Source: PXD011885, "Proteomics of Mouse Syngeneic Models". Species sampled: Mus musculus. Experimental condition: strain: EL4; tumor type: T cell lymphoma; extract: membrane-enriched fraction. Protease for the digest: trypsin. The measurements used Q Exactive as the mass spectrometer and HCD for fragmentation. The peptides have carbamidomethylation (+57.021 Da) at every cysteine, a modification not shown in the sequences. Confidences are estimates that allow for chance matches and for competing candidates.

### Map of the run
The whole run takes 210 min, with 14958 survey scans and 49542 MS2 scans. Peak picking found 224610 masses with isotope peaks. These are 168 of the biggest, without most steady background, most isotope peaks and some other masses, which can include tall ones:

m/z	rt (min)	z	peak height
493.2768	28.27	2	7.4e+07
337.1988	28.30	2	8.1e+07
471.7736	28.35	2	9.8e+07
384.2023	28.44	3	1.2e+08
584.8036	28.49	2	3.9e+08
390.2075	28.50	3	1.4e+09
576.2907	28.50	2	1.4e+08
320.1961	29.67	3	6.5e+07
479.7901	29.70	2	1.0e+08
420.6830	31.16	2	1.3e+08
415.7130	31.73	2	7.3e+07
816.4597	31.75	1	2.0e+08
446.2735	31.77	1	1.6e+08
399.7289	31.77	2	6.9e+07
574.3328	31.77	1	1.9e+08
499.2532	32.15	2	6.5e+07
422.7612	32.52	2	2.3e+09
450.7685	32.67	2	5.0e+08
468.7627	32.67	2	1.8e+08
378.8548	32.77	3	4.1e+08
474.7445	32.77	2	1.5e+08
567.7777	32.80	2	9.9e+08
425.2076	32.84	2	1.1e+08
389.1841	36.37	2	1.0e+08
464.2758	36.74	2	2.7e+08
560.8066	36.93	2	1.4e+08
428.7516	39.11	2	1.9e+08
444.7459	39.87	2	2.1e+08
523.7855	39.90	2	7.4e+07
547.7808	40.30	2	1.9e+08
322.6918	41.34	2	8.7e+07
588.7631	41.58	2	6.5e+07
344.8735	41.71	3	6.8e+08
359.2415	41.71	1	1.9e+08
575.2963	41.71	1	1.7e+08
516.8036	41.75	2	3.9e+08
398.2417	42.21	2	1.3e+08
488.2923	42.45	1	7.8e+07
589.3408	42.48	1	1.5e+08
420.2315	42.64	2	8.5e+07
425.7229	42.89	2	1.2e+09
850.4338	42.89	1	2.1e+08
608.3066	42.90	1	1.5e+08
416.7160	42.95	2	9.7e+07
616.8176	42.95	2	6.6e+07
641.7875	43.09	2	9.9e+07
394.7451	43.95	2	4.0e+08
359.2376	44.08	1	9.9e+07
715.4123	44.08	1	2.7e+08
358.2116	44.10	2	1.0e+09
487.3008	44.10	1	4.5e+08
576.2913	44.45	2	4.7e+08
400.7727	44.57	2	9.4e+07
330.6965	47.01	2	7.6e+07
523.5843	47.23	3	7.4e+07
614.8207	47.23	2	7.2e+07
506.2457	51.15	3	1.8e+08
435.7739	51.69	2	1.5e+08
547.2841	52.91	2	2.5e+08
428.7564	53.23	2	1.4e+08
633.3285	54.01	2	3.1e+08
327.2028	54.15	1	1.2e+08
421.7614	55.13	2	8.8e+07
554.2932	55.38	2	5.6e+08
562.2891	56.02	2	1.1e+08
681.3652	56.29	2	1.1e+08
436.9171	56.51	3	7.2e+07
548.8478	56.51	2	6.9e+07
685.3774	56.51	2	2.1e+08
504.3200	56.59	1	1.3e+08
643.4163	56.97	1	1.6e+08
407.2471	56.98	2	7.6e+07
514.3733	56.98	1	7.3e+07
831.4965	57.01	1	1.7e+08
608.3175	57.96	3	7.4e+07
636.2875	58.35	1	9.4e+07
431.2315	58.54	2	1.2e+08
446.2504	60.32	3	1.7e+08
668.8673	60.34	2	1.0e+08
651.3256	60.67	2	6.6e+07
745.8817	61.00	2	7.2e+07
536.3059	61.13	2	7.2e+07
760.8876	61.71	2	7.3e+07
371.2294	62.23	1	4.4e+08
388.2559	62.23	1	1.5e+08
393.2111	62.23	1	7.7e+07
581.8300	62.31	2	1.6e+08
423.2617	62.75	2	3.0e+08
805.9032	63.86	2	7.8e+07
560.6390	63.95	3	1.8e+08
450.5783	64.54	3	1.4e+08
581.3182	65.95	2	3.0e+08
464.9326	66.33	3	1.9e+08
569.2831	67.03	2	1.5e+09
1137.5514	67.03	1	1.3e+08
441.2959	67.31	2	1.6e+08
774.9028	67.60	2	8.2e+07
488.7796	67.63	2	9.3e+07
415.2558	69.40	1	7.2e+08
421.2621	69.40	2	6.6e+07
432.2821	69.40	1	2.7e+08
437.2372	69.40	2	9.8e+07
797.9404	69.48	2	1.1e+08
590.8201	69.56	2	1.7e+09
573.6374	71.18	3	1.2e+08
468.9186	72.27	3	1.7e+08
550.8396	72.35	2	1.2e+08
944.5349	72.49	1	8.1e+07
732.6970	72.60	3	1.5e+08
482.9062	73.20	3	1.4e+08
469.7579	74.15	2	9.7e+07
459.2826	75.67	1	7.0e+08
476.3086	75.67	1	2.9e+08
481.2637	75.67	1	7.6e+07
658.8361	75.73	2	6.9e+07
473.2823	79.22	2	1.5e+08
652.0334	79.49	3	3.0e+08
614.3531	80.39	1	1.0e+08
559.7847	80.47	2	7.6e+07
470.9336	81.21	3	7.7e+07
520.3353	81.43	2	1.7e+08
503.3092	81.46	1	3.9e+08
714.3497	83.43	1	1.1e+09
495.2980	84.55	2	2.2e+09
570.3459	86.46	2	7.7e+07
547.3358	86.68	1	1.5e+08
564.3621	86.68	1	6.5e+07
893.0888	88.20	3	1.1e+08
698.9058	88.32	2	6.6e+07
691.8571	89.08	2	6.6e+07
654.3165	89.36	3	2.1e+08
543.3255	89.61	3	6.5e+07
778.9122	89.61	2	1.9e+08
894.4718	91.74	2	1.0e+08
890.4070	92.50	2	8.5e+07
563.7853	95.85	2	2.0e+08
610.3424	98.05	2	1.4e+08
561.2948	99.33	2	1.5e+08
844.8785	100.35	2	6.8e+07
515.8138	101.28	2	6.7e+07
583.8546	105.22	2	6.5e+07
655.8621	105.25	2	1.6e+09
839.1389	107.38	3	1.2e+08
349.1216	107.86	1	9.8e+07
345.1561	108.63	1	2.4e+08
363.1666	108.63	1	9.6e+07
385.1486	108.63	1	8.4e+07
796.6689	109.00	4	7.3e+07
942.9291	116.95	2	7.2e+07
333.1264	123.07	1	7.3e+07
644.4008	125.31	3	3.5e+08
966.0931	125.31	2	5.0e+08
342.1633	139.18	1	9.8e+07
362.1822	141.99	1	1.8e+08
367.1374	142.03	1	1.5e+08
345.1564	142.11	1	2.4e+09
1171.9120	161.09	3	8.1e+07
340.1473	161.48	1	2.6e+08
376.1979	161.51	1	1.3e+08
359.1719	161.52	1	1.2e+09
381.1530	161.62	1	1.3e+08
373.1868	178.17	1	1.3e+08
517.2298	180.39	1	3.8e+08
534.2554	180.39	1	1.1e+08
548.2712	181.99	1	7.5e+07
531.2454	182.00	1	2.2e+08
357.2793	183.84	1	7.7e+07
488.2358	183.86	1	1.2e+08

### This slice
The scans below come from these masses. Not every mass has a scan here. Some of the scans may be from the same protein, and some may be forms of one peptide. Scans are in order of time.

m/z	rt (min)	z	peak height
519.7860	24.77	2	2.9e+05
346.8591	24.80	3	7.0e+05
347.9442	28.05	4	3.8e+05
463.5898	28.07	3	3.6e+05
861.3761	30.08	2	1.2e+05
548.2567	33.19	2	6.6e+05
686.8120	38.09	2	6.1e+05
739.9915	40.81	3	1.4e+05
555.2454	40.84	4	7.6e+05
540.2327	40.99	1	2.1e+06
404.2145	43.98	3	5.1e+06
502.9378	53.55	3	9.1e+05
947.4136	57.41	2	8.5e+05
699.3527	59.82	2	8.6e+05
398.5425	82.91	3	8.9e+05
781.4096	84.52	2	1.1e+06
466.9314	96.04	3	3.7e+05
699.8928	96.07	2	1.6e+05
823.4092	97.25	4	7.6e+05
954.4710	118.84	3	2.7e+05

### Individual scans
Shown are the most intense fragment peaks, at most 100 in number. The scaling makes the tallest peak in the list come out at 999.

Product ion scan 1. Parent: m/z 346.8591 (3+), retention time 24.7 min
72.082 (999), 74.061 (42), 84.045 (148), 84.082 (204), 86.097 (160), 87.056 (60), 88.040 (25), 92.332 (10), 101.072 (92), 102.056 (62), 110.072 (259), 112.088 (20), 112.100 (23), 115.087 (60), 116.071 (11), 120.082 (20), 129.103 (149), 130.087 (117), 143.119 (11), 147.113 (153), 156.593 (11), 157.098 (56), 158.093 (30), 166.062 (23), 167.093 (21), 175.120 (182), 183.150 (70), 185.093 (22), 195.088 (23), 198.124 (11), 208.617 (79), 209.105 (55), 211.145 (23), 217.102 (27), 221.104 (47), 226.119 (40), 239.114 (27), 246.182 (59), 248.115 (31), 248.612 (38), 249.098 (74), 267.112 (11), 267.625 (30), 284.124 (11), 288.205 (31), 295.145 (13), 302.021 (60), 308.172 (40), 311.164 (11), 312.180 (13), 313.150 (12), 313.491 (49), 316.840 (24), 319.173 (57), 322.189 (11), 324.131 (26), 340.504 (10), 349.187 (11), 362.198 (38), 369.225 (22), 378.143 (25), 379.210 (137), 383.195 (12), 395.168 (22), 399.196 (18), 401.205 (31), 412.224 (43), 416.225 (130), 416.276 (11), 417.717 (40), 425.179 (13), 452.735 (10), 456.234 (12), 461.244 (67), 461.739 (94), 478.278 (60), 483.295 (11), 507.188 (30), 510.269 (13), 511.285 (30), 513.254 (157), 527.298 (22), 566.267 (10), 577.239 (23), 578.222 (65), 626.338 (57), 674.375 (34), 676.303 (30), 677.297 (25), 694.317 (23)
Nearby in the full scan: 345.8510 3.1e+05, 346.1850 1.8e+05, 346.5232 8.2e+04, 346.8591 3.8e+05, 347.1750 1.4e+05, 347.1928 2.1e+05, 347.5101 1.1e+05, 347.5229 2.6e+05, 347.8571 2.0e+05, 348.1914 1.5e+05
Shortlist:
1. VQHEEAVVK (confidence 0.85)
Source protein: Structural maintenance of chromosomes protein 4 (Smc4, Q8CG47)
Peaks accounted for: 72.082 = imm(V), 74.061 = y1²⁺, 84.045 = imm(E-H2O), 84.082 = imm(K-NH3), 101.072 = imm(Q), 102.056 = imm(E), 110.072 = imm(H), 129.103 = y1-H2O, 130.087 = y1-NH3, 147.113 = y1, 246.182 = y2, 395.168 = int. QHE, 461.244 = y8-H2O²⁺, 461.739 = y8-NH3²⁺, 674.375 = y6, 676.303 = b6-H2O, 677.297 = b6-NH3, 694.317 = b6
Probable second peptide in the scan: SPQPLGGSHR (3+, m/z 345.85): 175.120 = y1, 185.093 = b2, 312.180 = y2, 313.150 = b3, 456.234 = y4, 513.254 = y5, 626.338 = y6

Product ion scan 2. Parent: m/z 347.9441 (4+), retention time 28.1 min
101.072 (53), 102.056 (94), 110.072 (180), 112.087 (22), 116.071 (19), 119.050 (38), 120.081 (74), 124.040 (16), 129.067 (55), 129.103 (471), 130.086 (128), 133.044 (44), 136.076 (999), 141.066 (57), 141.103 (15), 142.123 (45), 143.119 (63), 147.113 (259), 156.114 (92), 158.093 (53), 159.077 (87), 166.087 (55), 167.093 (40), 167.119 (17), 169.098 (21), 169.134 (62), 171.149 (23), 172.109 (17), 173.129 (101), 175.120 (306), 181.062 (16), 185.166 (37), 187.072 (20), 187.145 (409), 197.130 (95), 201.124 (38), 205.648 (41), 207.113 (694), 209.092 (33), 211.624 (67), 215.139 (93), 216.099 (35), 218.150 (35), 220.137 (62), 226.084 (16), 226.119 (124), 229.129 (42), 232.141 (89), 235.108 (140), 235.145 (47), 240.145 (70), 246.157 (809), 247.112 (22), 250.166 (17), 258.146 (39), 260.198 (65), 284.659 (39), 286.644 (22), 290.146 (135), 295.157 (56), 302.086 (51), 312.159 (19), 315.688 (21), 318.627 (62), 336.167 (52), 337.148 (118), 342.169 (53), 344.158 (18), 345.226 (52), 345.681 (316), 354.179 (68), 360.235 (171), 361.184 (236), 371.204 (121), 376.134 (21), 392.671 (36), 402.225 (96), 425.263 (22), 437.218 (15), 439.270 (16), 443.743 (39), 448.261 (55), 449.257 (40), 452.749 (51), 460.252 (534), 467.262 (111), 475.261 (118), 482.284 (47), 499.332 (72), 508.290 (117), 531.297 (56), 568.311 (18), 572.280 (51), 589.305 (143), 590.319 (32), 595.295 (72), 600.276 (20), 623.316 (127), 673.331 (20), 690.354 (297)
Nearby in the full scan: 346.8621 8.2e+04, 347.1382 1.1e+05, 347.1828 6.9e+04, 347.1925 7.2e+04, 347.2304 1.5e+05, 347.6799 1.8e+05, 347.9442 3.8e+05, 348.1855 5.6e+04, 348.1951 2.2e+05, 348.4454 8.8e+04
Shortlist:
1. ENKITITNDKGR (confidence 0.99)
Source protein: Heat shock cognate 71 kDa protein (Hspa8, P63017) (or a close relative)
Peaks accounted for: 102.056 = a1, 112.087 = imm(R-NH3), 158.093 = y1-NH3, 172.109 = y3-NH3²⁺, 175.120 = y1, 216.099 = a2, 226.084 = b2-H2O, 229.129 = y4-H2O²⁺, 232.141 = y2, 284.659 = b5-H2O²⁺, 286.644 = y5-NH3²⁺, 295.157 = y5²⁺, 345.681 = y6²⁺, 354.179 = b3-H2O, 360.235 = y3, 402.225 = y7²⁺, 443.743 = y8-H2O²⁺, 452.749 = y8²⁺, 467.262 = b4-H2O, 475.261 = y4, 568.311 = b5-H2O, 572.280 = y5-NH3, 589.305 = y5, 673.331 = y6-NH3, 690.354 = y6

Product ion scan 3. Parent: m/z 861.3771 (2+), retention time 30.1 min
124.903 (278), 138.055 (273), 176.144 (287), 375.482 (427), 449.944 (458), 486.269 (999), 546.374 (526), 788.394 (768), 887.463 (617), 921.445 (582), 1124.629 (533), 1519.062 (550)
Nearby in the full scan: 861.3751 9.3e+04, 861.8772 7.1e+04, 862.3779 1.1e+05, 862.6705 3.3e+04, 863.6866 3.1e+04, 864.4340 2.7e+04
Shortlist:
1. NCENSETVSSQPNQK (confidence 0.60)
Source protein: Zinc finger CCHC domain-containing protein 7 (Zcchc7, B1AX39), if the peptide is right
Peaks accounted for: 486.269 = y4, 788.394 = y7, 887.463 = y8

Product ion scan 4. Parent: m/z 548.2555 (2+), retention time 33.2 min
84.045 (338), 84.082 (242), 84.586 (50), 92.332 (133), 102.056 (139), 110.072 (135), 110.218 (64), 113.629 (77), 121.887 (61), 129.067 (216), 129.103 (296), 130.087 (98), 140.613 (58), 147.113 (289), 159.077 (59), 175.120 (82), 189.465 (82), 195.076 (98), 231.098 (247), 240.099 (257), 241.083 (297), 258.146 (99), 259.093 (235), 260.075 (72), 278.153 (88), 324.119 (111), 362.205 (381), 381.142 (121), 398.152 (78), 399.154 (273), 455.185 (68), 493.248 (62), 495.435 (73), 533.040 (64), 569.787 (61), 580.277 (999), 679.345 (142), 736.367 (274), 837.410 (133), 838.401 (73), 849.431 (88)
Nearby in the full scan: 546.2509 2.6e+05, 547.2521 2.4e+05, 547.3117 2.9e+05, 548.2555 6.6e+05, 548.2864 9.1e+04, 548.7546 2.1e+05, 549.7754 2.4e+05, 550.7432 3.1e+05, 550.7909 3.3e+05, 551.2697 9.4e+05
Shortlist:
1. EETGVSMSQK (confidence 0.99)
Source protein: Mitochondrial import inner membrane translocase subunit Tim21 (Timm21, Q8CCM6)
Peaks accounted for: 84.045 = imm(E-H2O), 84.082 = imm(K-NH3), 102.056 = a1, 129.103 = y1-H2O, 130.087 = y1-NH3, 147.113 = y1, 159.077 = int. TG, 231.098 = a2, 241.083 = b2-H2O, 258.146 = y2-NH3, 259.093 = b2, 362.205 = y3, 399.154 = b4-H2O, 493.248 = y4, 580.277 = y5, 679.345 = y6, 736.367 = y7, 837.410 = y8

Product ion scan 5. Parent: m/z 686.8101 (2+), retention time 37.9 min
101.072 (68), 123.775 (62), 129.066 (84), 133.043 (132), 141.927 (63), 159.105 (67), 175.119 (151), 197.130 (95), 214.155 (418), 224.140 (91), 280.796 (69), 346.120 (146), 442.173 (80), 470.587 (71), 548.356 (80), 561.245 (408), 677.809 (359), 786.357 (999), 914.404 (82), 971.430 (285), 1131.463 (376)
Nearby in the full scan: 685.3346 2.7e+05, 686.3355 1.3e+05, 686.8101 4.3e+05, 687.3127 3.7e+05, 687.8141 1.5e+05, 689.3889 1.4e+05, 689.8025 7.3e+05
Shortlist:
1. QICGQPQPCER (confidence 0.99)
Source protein: Zinc finger CCCH-type antiviral protein 1 (Zc3hav1, Q3UPF5)
Peaks accounted for: 101.072 = a1, 133.043 = imm(C(cam)), 175.119 = y1, 214.155 = a2, 224.140 = b2-H2O, 346.120 = int. CGQ, 442.173 = b4-NH3, 561.245 = y4, 677.809 = precursor-H2O²⁺, 786.357 = y6, 914.404 = y7, 971.430 = y8, 1131.463 = y9

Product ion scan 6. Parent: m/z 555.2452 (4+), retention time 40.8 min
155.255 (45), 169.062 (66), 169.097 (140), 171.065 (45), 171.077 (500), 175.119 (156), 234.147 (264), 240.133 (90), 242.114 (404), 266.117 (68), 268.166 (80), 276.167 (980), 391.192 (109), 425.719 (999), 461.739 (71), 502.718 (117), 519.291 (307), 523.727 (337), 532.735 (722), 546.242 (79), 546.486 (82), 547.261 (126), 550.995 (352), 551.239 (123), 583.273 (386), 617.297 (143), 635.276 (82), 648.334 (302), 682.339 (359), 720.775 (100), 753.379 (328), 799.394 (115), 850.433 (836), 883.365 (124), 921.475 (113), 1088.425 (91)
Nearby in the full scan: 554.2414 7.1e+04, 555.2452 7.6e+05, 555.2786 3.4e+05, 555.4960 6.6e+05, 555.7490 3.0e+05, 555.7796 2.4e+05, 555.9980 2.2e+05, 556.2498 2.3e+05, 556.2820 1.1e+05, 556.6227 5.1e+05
Shortlist:
1. QGEDNSHTQDTEDLEKDTR (confidence 0.90)
Source protein: Protein LYRIC (Mtdh, Q80WJ7)
Peaks accounted for: 169.062 = b2-NH3, 175.119 = y1, 276.167 = y2, 391.192 = y3, 519.291 = y4, 550.995 = precursor-NH3⁴⁺, 635.276 = y16³⁺, 648.334 = y5, 720.775 = b13-NH3²⁺

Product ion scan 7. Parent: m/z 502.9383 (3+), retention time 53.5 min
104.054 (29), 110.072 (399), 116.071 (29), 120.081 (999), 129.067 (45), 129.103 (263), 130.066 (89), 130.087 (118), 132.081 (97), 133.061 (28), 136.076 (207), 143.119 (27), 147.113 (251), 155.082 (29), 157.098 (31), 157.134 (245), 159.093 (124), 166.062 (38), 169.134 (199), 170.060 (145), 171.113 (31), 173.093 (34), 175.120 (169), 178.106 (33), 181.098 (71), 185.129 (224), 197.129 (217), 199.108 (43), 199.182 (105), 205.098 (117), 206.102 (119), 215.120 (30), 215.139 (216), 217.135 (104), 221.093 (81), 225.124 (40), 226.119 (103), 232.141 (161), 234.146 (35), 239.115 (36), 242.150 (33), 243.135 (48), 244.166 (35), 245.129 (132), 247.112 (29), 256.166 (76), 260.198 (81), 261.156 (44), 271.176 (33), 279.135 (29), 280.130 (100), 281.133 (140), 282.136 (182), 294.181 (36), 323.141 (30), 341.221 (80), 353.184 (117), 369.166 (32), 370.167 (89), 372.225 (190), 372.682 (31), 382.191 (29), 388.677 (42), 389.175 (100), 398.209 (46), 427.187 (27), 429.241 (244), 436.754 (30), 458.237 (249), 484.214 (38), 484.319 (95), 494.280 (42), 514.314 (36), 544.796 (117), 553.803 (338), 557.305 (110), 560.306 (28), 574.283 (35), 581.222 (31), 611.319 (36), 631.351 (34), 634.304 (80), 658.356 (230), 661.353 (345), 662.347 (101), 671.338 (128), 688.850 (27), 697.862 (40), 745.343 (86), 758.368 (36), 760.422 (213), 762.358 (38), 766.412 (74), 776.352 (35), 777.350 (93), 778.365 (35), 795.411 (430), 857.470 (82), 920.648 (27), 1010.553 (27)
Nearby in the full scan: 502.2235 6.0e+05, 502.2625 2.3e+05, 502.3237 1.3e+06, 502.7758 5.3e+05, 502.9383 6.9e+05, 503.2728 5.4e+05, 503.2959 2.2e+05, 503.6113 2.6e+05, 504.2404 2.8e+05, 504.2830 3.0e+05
Shortlist:
1. IATDPTIHTVPEGR (confidence 0.99)
Source protein: Alpha-1,2-mannosyltransferase ALG9 (Alg9, Q8VDI9)
Peaks accounted for: 110.072 = imm(H), 157.134 = a2, 175.120 = y1, 181.098 = y3²⁺, 185.129 = b2, 232.141 = y2, 398.209 = y7²⁺, 458.237 = y4, 544.796 = y10-H2O²⁺, 553.803 = y10²⁺, 557.305 = y5, 611.319 = y11²⁺, 658.356 = y6, 688.850 = y13-NH3²⁺, 795.411 = y7

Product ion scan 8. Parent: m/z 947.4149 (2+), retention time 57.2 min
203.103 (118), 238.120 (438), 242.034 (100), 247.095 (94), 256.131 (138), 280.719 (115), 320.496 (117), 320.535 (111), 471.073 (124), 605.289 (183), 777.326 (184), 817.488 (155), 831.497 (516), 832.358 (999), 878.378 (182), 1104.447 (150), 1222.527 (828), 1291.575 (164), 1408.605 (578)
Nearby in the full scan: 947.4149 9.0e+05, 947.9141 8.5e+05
Shortlist:
1. TEPSAWTQDTGDTNAN(deam)GK (confidence 0.60)
2. TEPSAWTQDTGDTN(deam)ANGK (confidence 0.30)
Too few site-determining ions to place the modification firmly.
Source protein: Protein LYRIC (Mtdh, Q80WJ7)
Peaks accounted for, taking the likeliest candidate: 203.103 = a2, 605.289 = y6, 777.326 = y8, 832.358 = y16²⁺, 878.378 = y9, 1104.447 = y11-NH3, 1222.527 = y12, 1408.605 = y13

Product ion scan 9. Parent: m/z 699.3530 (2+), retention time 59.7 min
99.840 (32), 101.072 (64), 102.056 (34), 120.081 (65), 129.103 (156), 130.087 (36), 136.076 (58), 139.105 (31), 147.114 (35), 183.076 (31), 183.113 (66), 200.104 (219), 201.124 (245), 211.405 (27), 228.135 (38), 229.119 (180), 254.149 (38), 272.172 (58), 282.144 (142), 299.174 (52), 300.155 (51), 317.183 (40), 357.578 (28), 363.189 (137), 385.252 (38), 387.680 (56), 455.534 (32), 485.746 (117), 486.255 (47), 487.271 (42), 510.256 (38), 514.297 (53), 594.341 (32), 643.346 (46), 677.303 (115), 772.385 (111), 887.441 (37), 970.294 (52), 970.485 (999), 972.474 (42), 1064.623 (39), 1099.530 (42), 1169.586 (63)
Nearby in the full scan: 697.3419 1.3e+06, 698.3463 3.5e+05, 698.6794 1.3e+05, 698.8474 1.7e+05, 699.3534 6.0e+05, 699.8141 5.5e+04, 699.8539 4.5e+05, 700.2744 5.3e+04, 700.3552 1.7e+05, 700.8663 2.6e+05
Shortlist:
1. EVAQPTEEELPR (confidence 0.99)
Source protein: Gamma-parvin (Parvg, Q9ERD8)
Peaks accounted for: 101.072 = imm(Q), 102.056 = a1, 200.104 = int. AQ, 201.124 = a2, 229.119 = b2, 272.172 = y2, 282.144 = b3-H2O, 299.174 = int. VAQ, 300.155 = b3, 385.252 = y3, 485.746 = y8²⁺, 514.297 = y4, 643.346 = y5, 772.385 = y6, 970.485 = y8, 1169.586 = y10

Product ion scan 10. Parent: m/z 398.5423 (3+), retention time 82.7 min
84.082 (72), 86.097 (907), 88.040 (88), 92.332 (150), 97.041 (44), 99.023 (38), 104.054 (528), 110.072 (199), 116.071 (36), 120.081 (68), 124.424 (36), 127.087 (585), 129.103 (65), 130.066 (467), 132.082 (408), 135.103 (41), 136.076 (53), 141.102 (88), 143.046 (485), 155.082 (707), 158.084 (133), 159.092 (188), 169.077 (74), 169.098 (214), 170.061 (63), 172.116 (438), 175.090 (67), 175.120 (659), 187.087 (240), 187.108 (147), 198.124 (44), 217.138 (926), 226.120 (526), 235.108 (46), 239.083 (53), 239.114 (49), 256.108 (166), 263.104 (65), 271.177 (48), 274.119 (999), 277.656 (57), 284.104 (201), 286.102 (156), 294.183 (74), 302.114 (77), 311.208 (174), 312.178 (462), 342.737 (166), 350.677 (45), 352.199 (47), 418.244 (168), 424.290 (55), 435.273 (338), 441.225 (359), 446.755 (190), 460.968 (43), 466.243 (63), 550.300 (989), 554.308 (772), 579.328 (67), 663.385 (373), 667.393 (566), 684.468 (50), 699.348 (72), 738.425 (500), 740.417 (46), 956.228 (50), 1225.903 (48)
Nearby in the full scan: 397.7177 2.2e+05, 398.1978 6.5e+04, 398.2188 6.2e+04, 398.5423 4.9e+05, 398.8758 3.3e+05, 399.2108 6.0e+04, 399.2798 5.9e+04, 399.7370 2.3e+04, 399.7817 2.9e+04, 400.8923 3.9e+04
Shortlist:
1. DWGPALLEHR (confidence 0.99)
Source protein: Sodium- and chloride-dependent glycine transporter 1 (Slc6a9, P28571)
Peaks accounted for: 86.097 = imm(L/I), 88.040 = a1, 110.072 = imm(H), 159.092 = imm(W), 175.120 = y1, 226.120 = int. GPA, 274.119 = a2, 277.656 = y4²⁺, 284.104 = b2-H2O, 302.114 = b2, 312.178 = y2, 418.244 = y7²⁺, 441.225 = y3, 446.755 = y8²⁺, 554.308 = y4, 667.393 = y5, 738.425 = y6

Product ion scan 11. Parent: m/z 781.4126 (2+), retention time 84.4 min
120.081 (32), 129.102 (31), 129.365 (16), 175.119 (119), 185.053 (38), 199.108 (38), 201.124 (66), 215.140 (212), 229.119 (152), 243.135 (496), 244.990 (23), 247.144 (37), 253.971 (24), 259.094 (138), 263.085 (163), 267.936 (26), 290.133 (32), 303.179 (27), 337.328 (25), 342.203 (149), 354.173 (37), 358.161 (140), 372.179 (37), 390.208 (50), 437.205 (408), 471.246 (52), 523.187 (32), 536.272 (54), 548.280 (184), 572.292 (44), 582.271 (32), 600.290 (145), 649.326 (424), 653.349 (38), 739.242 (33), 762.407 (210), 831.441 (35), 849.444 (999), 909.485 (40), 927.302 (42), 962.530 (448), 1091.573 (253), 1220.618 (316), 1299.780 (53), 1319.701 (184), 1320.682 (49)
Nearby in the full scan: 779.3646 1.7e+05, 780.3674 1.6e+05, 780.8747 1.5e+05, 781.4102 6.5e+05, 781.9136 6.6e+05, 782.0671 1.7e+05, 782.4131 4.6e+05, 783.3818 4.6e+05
Shortlist:
1. LEVEEISLTSASQR (confidence 0.99)
Source protein: Gamma-parvin (Parvg, Q9ERD8)
Peaks accounted for: 175.119 = y1, 201.124 = int. IS, 215.140 = a2, 229.119 = int. EV, 243.135 = b2, 259.094 = int. EE, 303.179 = y2, 342.203 = b3, 358.161 = int. EVE, 372.179 = int. EEI, 390.208 = y3, 471.246 = b4, 548.280 = y5, 572.292 = a5, 582.271 = b5-H2O, 600.290 = b5, 649.326 = y6, 762.407 = y7, 831.441 = y8-H2O, 849.444 = y8, 962.530 = y9, 1091.573 = y10, 1220.618 = y11

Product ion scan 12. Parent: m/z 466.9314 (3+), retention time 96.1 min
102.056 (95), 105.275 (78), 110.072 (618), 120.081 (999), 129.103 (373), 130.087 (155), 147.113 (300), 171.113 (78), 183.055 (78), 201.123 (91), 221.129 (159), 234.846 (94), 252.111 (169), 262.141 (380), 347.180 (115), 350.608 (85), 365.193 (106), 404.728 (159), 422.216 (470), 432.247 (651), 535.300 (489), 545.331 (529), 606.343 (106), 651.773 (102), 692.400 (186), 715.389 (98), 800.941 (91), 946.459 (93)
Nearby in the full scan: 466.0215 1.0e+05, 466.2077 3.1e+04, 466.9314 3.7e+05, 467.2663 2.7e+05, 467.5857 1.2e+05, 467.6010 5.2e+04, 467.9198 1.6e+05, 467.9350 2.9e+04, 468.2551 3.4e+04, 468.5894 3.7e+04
Shortlist:
1. HNIGIATFIGLDK (confidence 0.99)
Source protein: Structural maintenance of chromosomes protein 4 (Smc4, Q8CG47)
Peaks accounted for: 110.072 = imm(H), 120.081 = imm(F), 129.103 = y1-H2O, 130.087 = y1-NH3, 147.113 = y1, 171.113 = int. IG, 252.111 = b2, 262.141 = y2, 347.180 = b3-H2O, 365.193 = b3, 422.216 = b4, 432.247 = y4, 535.300 = b5, 545.331 = y5, 606.343 = b6, 692.400 = y6

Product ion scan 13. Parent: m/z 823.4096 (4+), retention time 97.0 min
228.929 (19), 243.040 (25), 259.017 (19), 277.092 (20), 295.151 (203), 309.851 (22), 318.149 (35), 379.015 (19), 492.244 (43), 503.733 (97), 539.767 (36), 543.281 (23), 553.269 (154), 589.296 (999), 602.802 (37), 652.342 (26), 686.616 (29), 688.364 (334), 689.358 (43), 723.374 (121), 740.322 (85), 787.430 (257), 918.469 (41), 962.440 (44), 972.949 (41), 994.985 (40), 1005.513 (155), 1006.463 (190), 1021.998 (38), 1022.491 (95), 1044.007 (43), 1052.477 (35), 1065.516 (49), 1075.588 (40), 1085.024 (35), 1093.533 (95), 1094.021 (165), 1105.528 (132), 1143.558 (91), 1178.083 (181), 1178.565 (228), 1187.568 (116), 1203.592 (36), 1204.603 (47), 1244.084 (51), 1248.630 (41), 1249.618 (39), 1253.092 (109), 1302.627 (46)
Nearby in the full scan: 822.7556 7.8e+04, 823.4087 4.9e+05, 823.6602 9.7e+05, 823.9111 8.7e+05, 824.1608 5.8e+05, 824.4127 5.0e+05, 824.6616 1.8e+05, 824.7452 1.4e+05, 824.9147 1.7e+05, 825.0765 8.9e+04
Shortlist:
1. VAPQHASADEVVVSEAESHVSGVSMVVPSTER (confidence 0.90)
Source protein: Deoxynucleotidyltransferase terminal-interacting protein 2 (Dnttip2, Q8R2M2)
Peaks accounted for: 295.151 = y5²⁺, 318.149 = int. VSM, 492.244 = y4, 503.733 = b10²⁺, 553.269 = b11²⁺, 589.296 = y5, 602.802 = b12²⁺, 652.342 = b13²⁺, 688.364 = y6, 787.430 = y7, 918.469 = y8, 1005.513 = y9, 1006.463 = b10, 1021.998 = b20²⁺, 1044.007 = y20²⁺, 1065.516 = b21²⁺, 1085.024 = b22-H2O²⁺, 1093.533 = y21²⁺, 1094.021 = b22²⁺, 1105.528 = b11, 1143.558 = b23²⁺, 1178.083 = b24-H2O²⁺, 1178.565 = b24-NH3²⁺, 1187.568 = b12-NH3, 1204.603 = b12, 1244.084 = b25-NH3²⁺, 1248.630 = y12

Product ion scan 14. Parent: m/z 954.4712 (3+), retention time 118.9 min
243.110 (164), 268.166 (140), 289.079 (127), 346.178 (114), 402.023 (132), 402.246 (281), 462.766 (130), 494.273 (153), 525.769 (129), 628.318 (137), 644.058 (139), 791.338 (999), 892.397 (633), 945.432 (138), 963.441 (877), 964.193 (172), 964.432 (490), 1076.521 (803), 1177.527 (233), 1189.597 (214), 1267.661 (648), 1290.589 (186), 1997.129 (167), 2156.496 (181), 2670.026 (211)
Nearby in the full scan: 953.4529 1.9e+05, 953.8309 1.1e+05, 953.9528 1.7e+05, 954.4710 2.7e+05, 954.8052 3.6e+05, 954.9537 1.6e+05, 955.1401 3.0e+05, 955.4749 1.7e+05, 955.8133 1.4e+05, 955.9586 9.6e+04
Shortlist:
1. AIHTAPVASMAFDATSTLLATGGCDGAVR (confidence 0.90)
Source protein: Transducin beta-like protein 3 (Tbl3, Q8C4J7)
Peaks accounted for: 268.166 = int. APV, 402.246 = y4, 494.273 = b5, 525.769 = b11²⁺, 791.338 = y8, 892.397 = y9, 945.432 = y10-H2O, 963.441 = y10, 1076.521 = y11, 1189.597 = y12

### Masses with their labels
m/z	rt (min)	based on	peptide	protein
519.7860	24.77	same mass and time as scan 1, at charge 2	VQHEEAVVK	Smc4
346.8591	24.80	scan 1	VQHEEAVVK	Smc4
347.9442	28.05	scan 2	ENKITITNDKGR	Hspa8 (or a close relative)
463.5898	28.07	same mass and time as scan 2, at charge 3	ENKITITNDKGR	Hspa8 (or a close relative)
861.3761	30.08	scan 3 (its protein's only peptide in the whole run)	NCENSETVSSQPNQK (uncertain)	Zcchc7, if the peptide is right (rests on one peptide)
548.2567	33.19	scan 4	EETGVSMSQK	Timm21
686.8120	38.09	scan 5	QICGQPQPCER	Zc3hav1
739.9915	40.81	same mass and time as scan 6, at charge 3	QGEDNSHTQDTEDLEKDTR	Mtdh
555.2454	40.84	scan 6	QGEDNSHTQDTEDLEKDTR	Mtdh
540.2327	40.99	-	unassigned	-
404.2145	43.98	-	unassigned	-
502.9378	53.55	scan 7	IATDPTIHTVPEGR	Alg9
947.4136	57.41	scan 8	TEPSAWTQDTGDTNAN(deam)GK (site uncertain)	Mtdh
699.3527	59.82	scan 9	EVAQPTEEELPR	Parvg
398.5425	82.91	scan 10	DWGPALLEHR	Slc6a9
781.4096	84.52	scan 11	LEVEEISLTSASQR	Parvg
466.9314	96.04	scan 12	HNIGIATFIGLDK	Smc4
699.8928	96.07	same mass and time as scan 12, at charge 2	HNIGIATFIGLDK	Smc4
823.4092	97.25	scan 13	VAPQHASADEVVVSEAESHVSGVSMVVPSTER	Dnttip2
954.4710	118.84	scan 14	AIHTAPVASMAFDATSTLLATGGCDGAVR	Tbl3

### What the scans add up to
- Scans 1 and 12: 2 peptides of Structural maintenance of chromosomes protein 4 (Smc4, Q8CG47). These scans cover residues 659-671 and 796-804 of its 1286 residues.
- Scans 6 and 8: 2 peptides of Protein LYRIC (Mtdh, Q80WJ7). These scans cover residues 314-331 and 449-467 of its 579 residues.
- Scans 9 and 11: 2 peptides of Gamma-parvin (Parvg, Q9ERD8). These scans cover residues 15-26 and 90-103 of its 331 residues.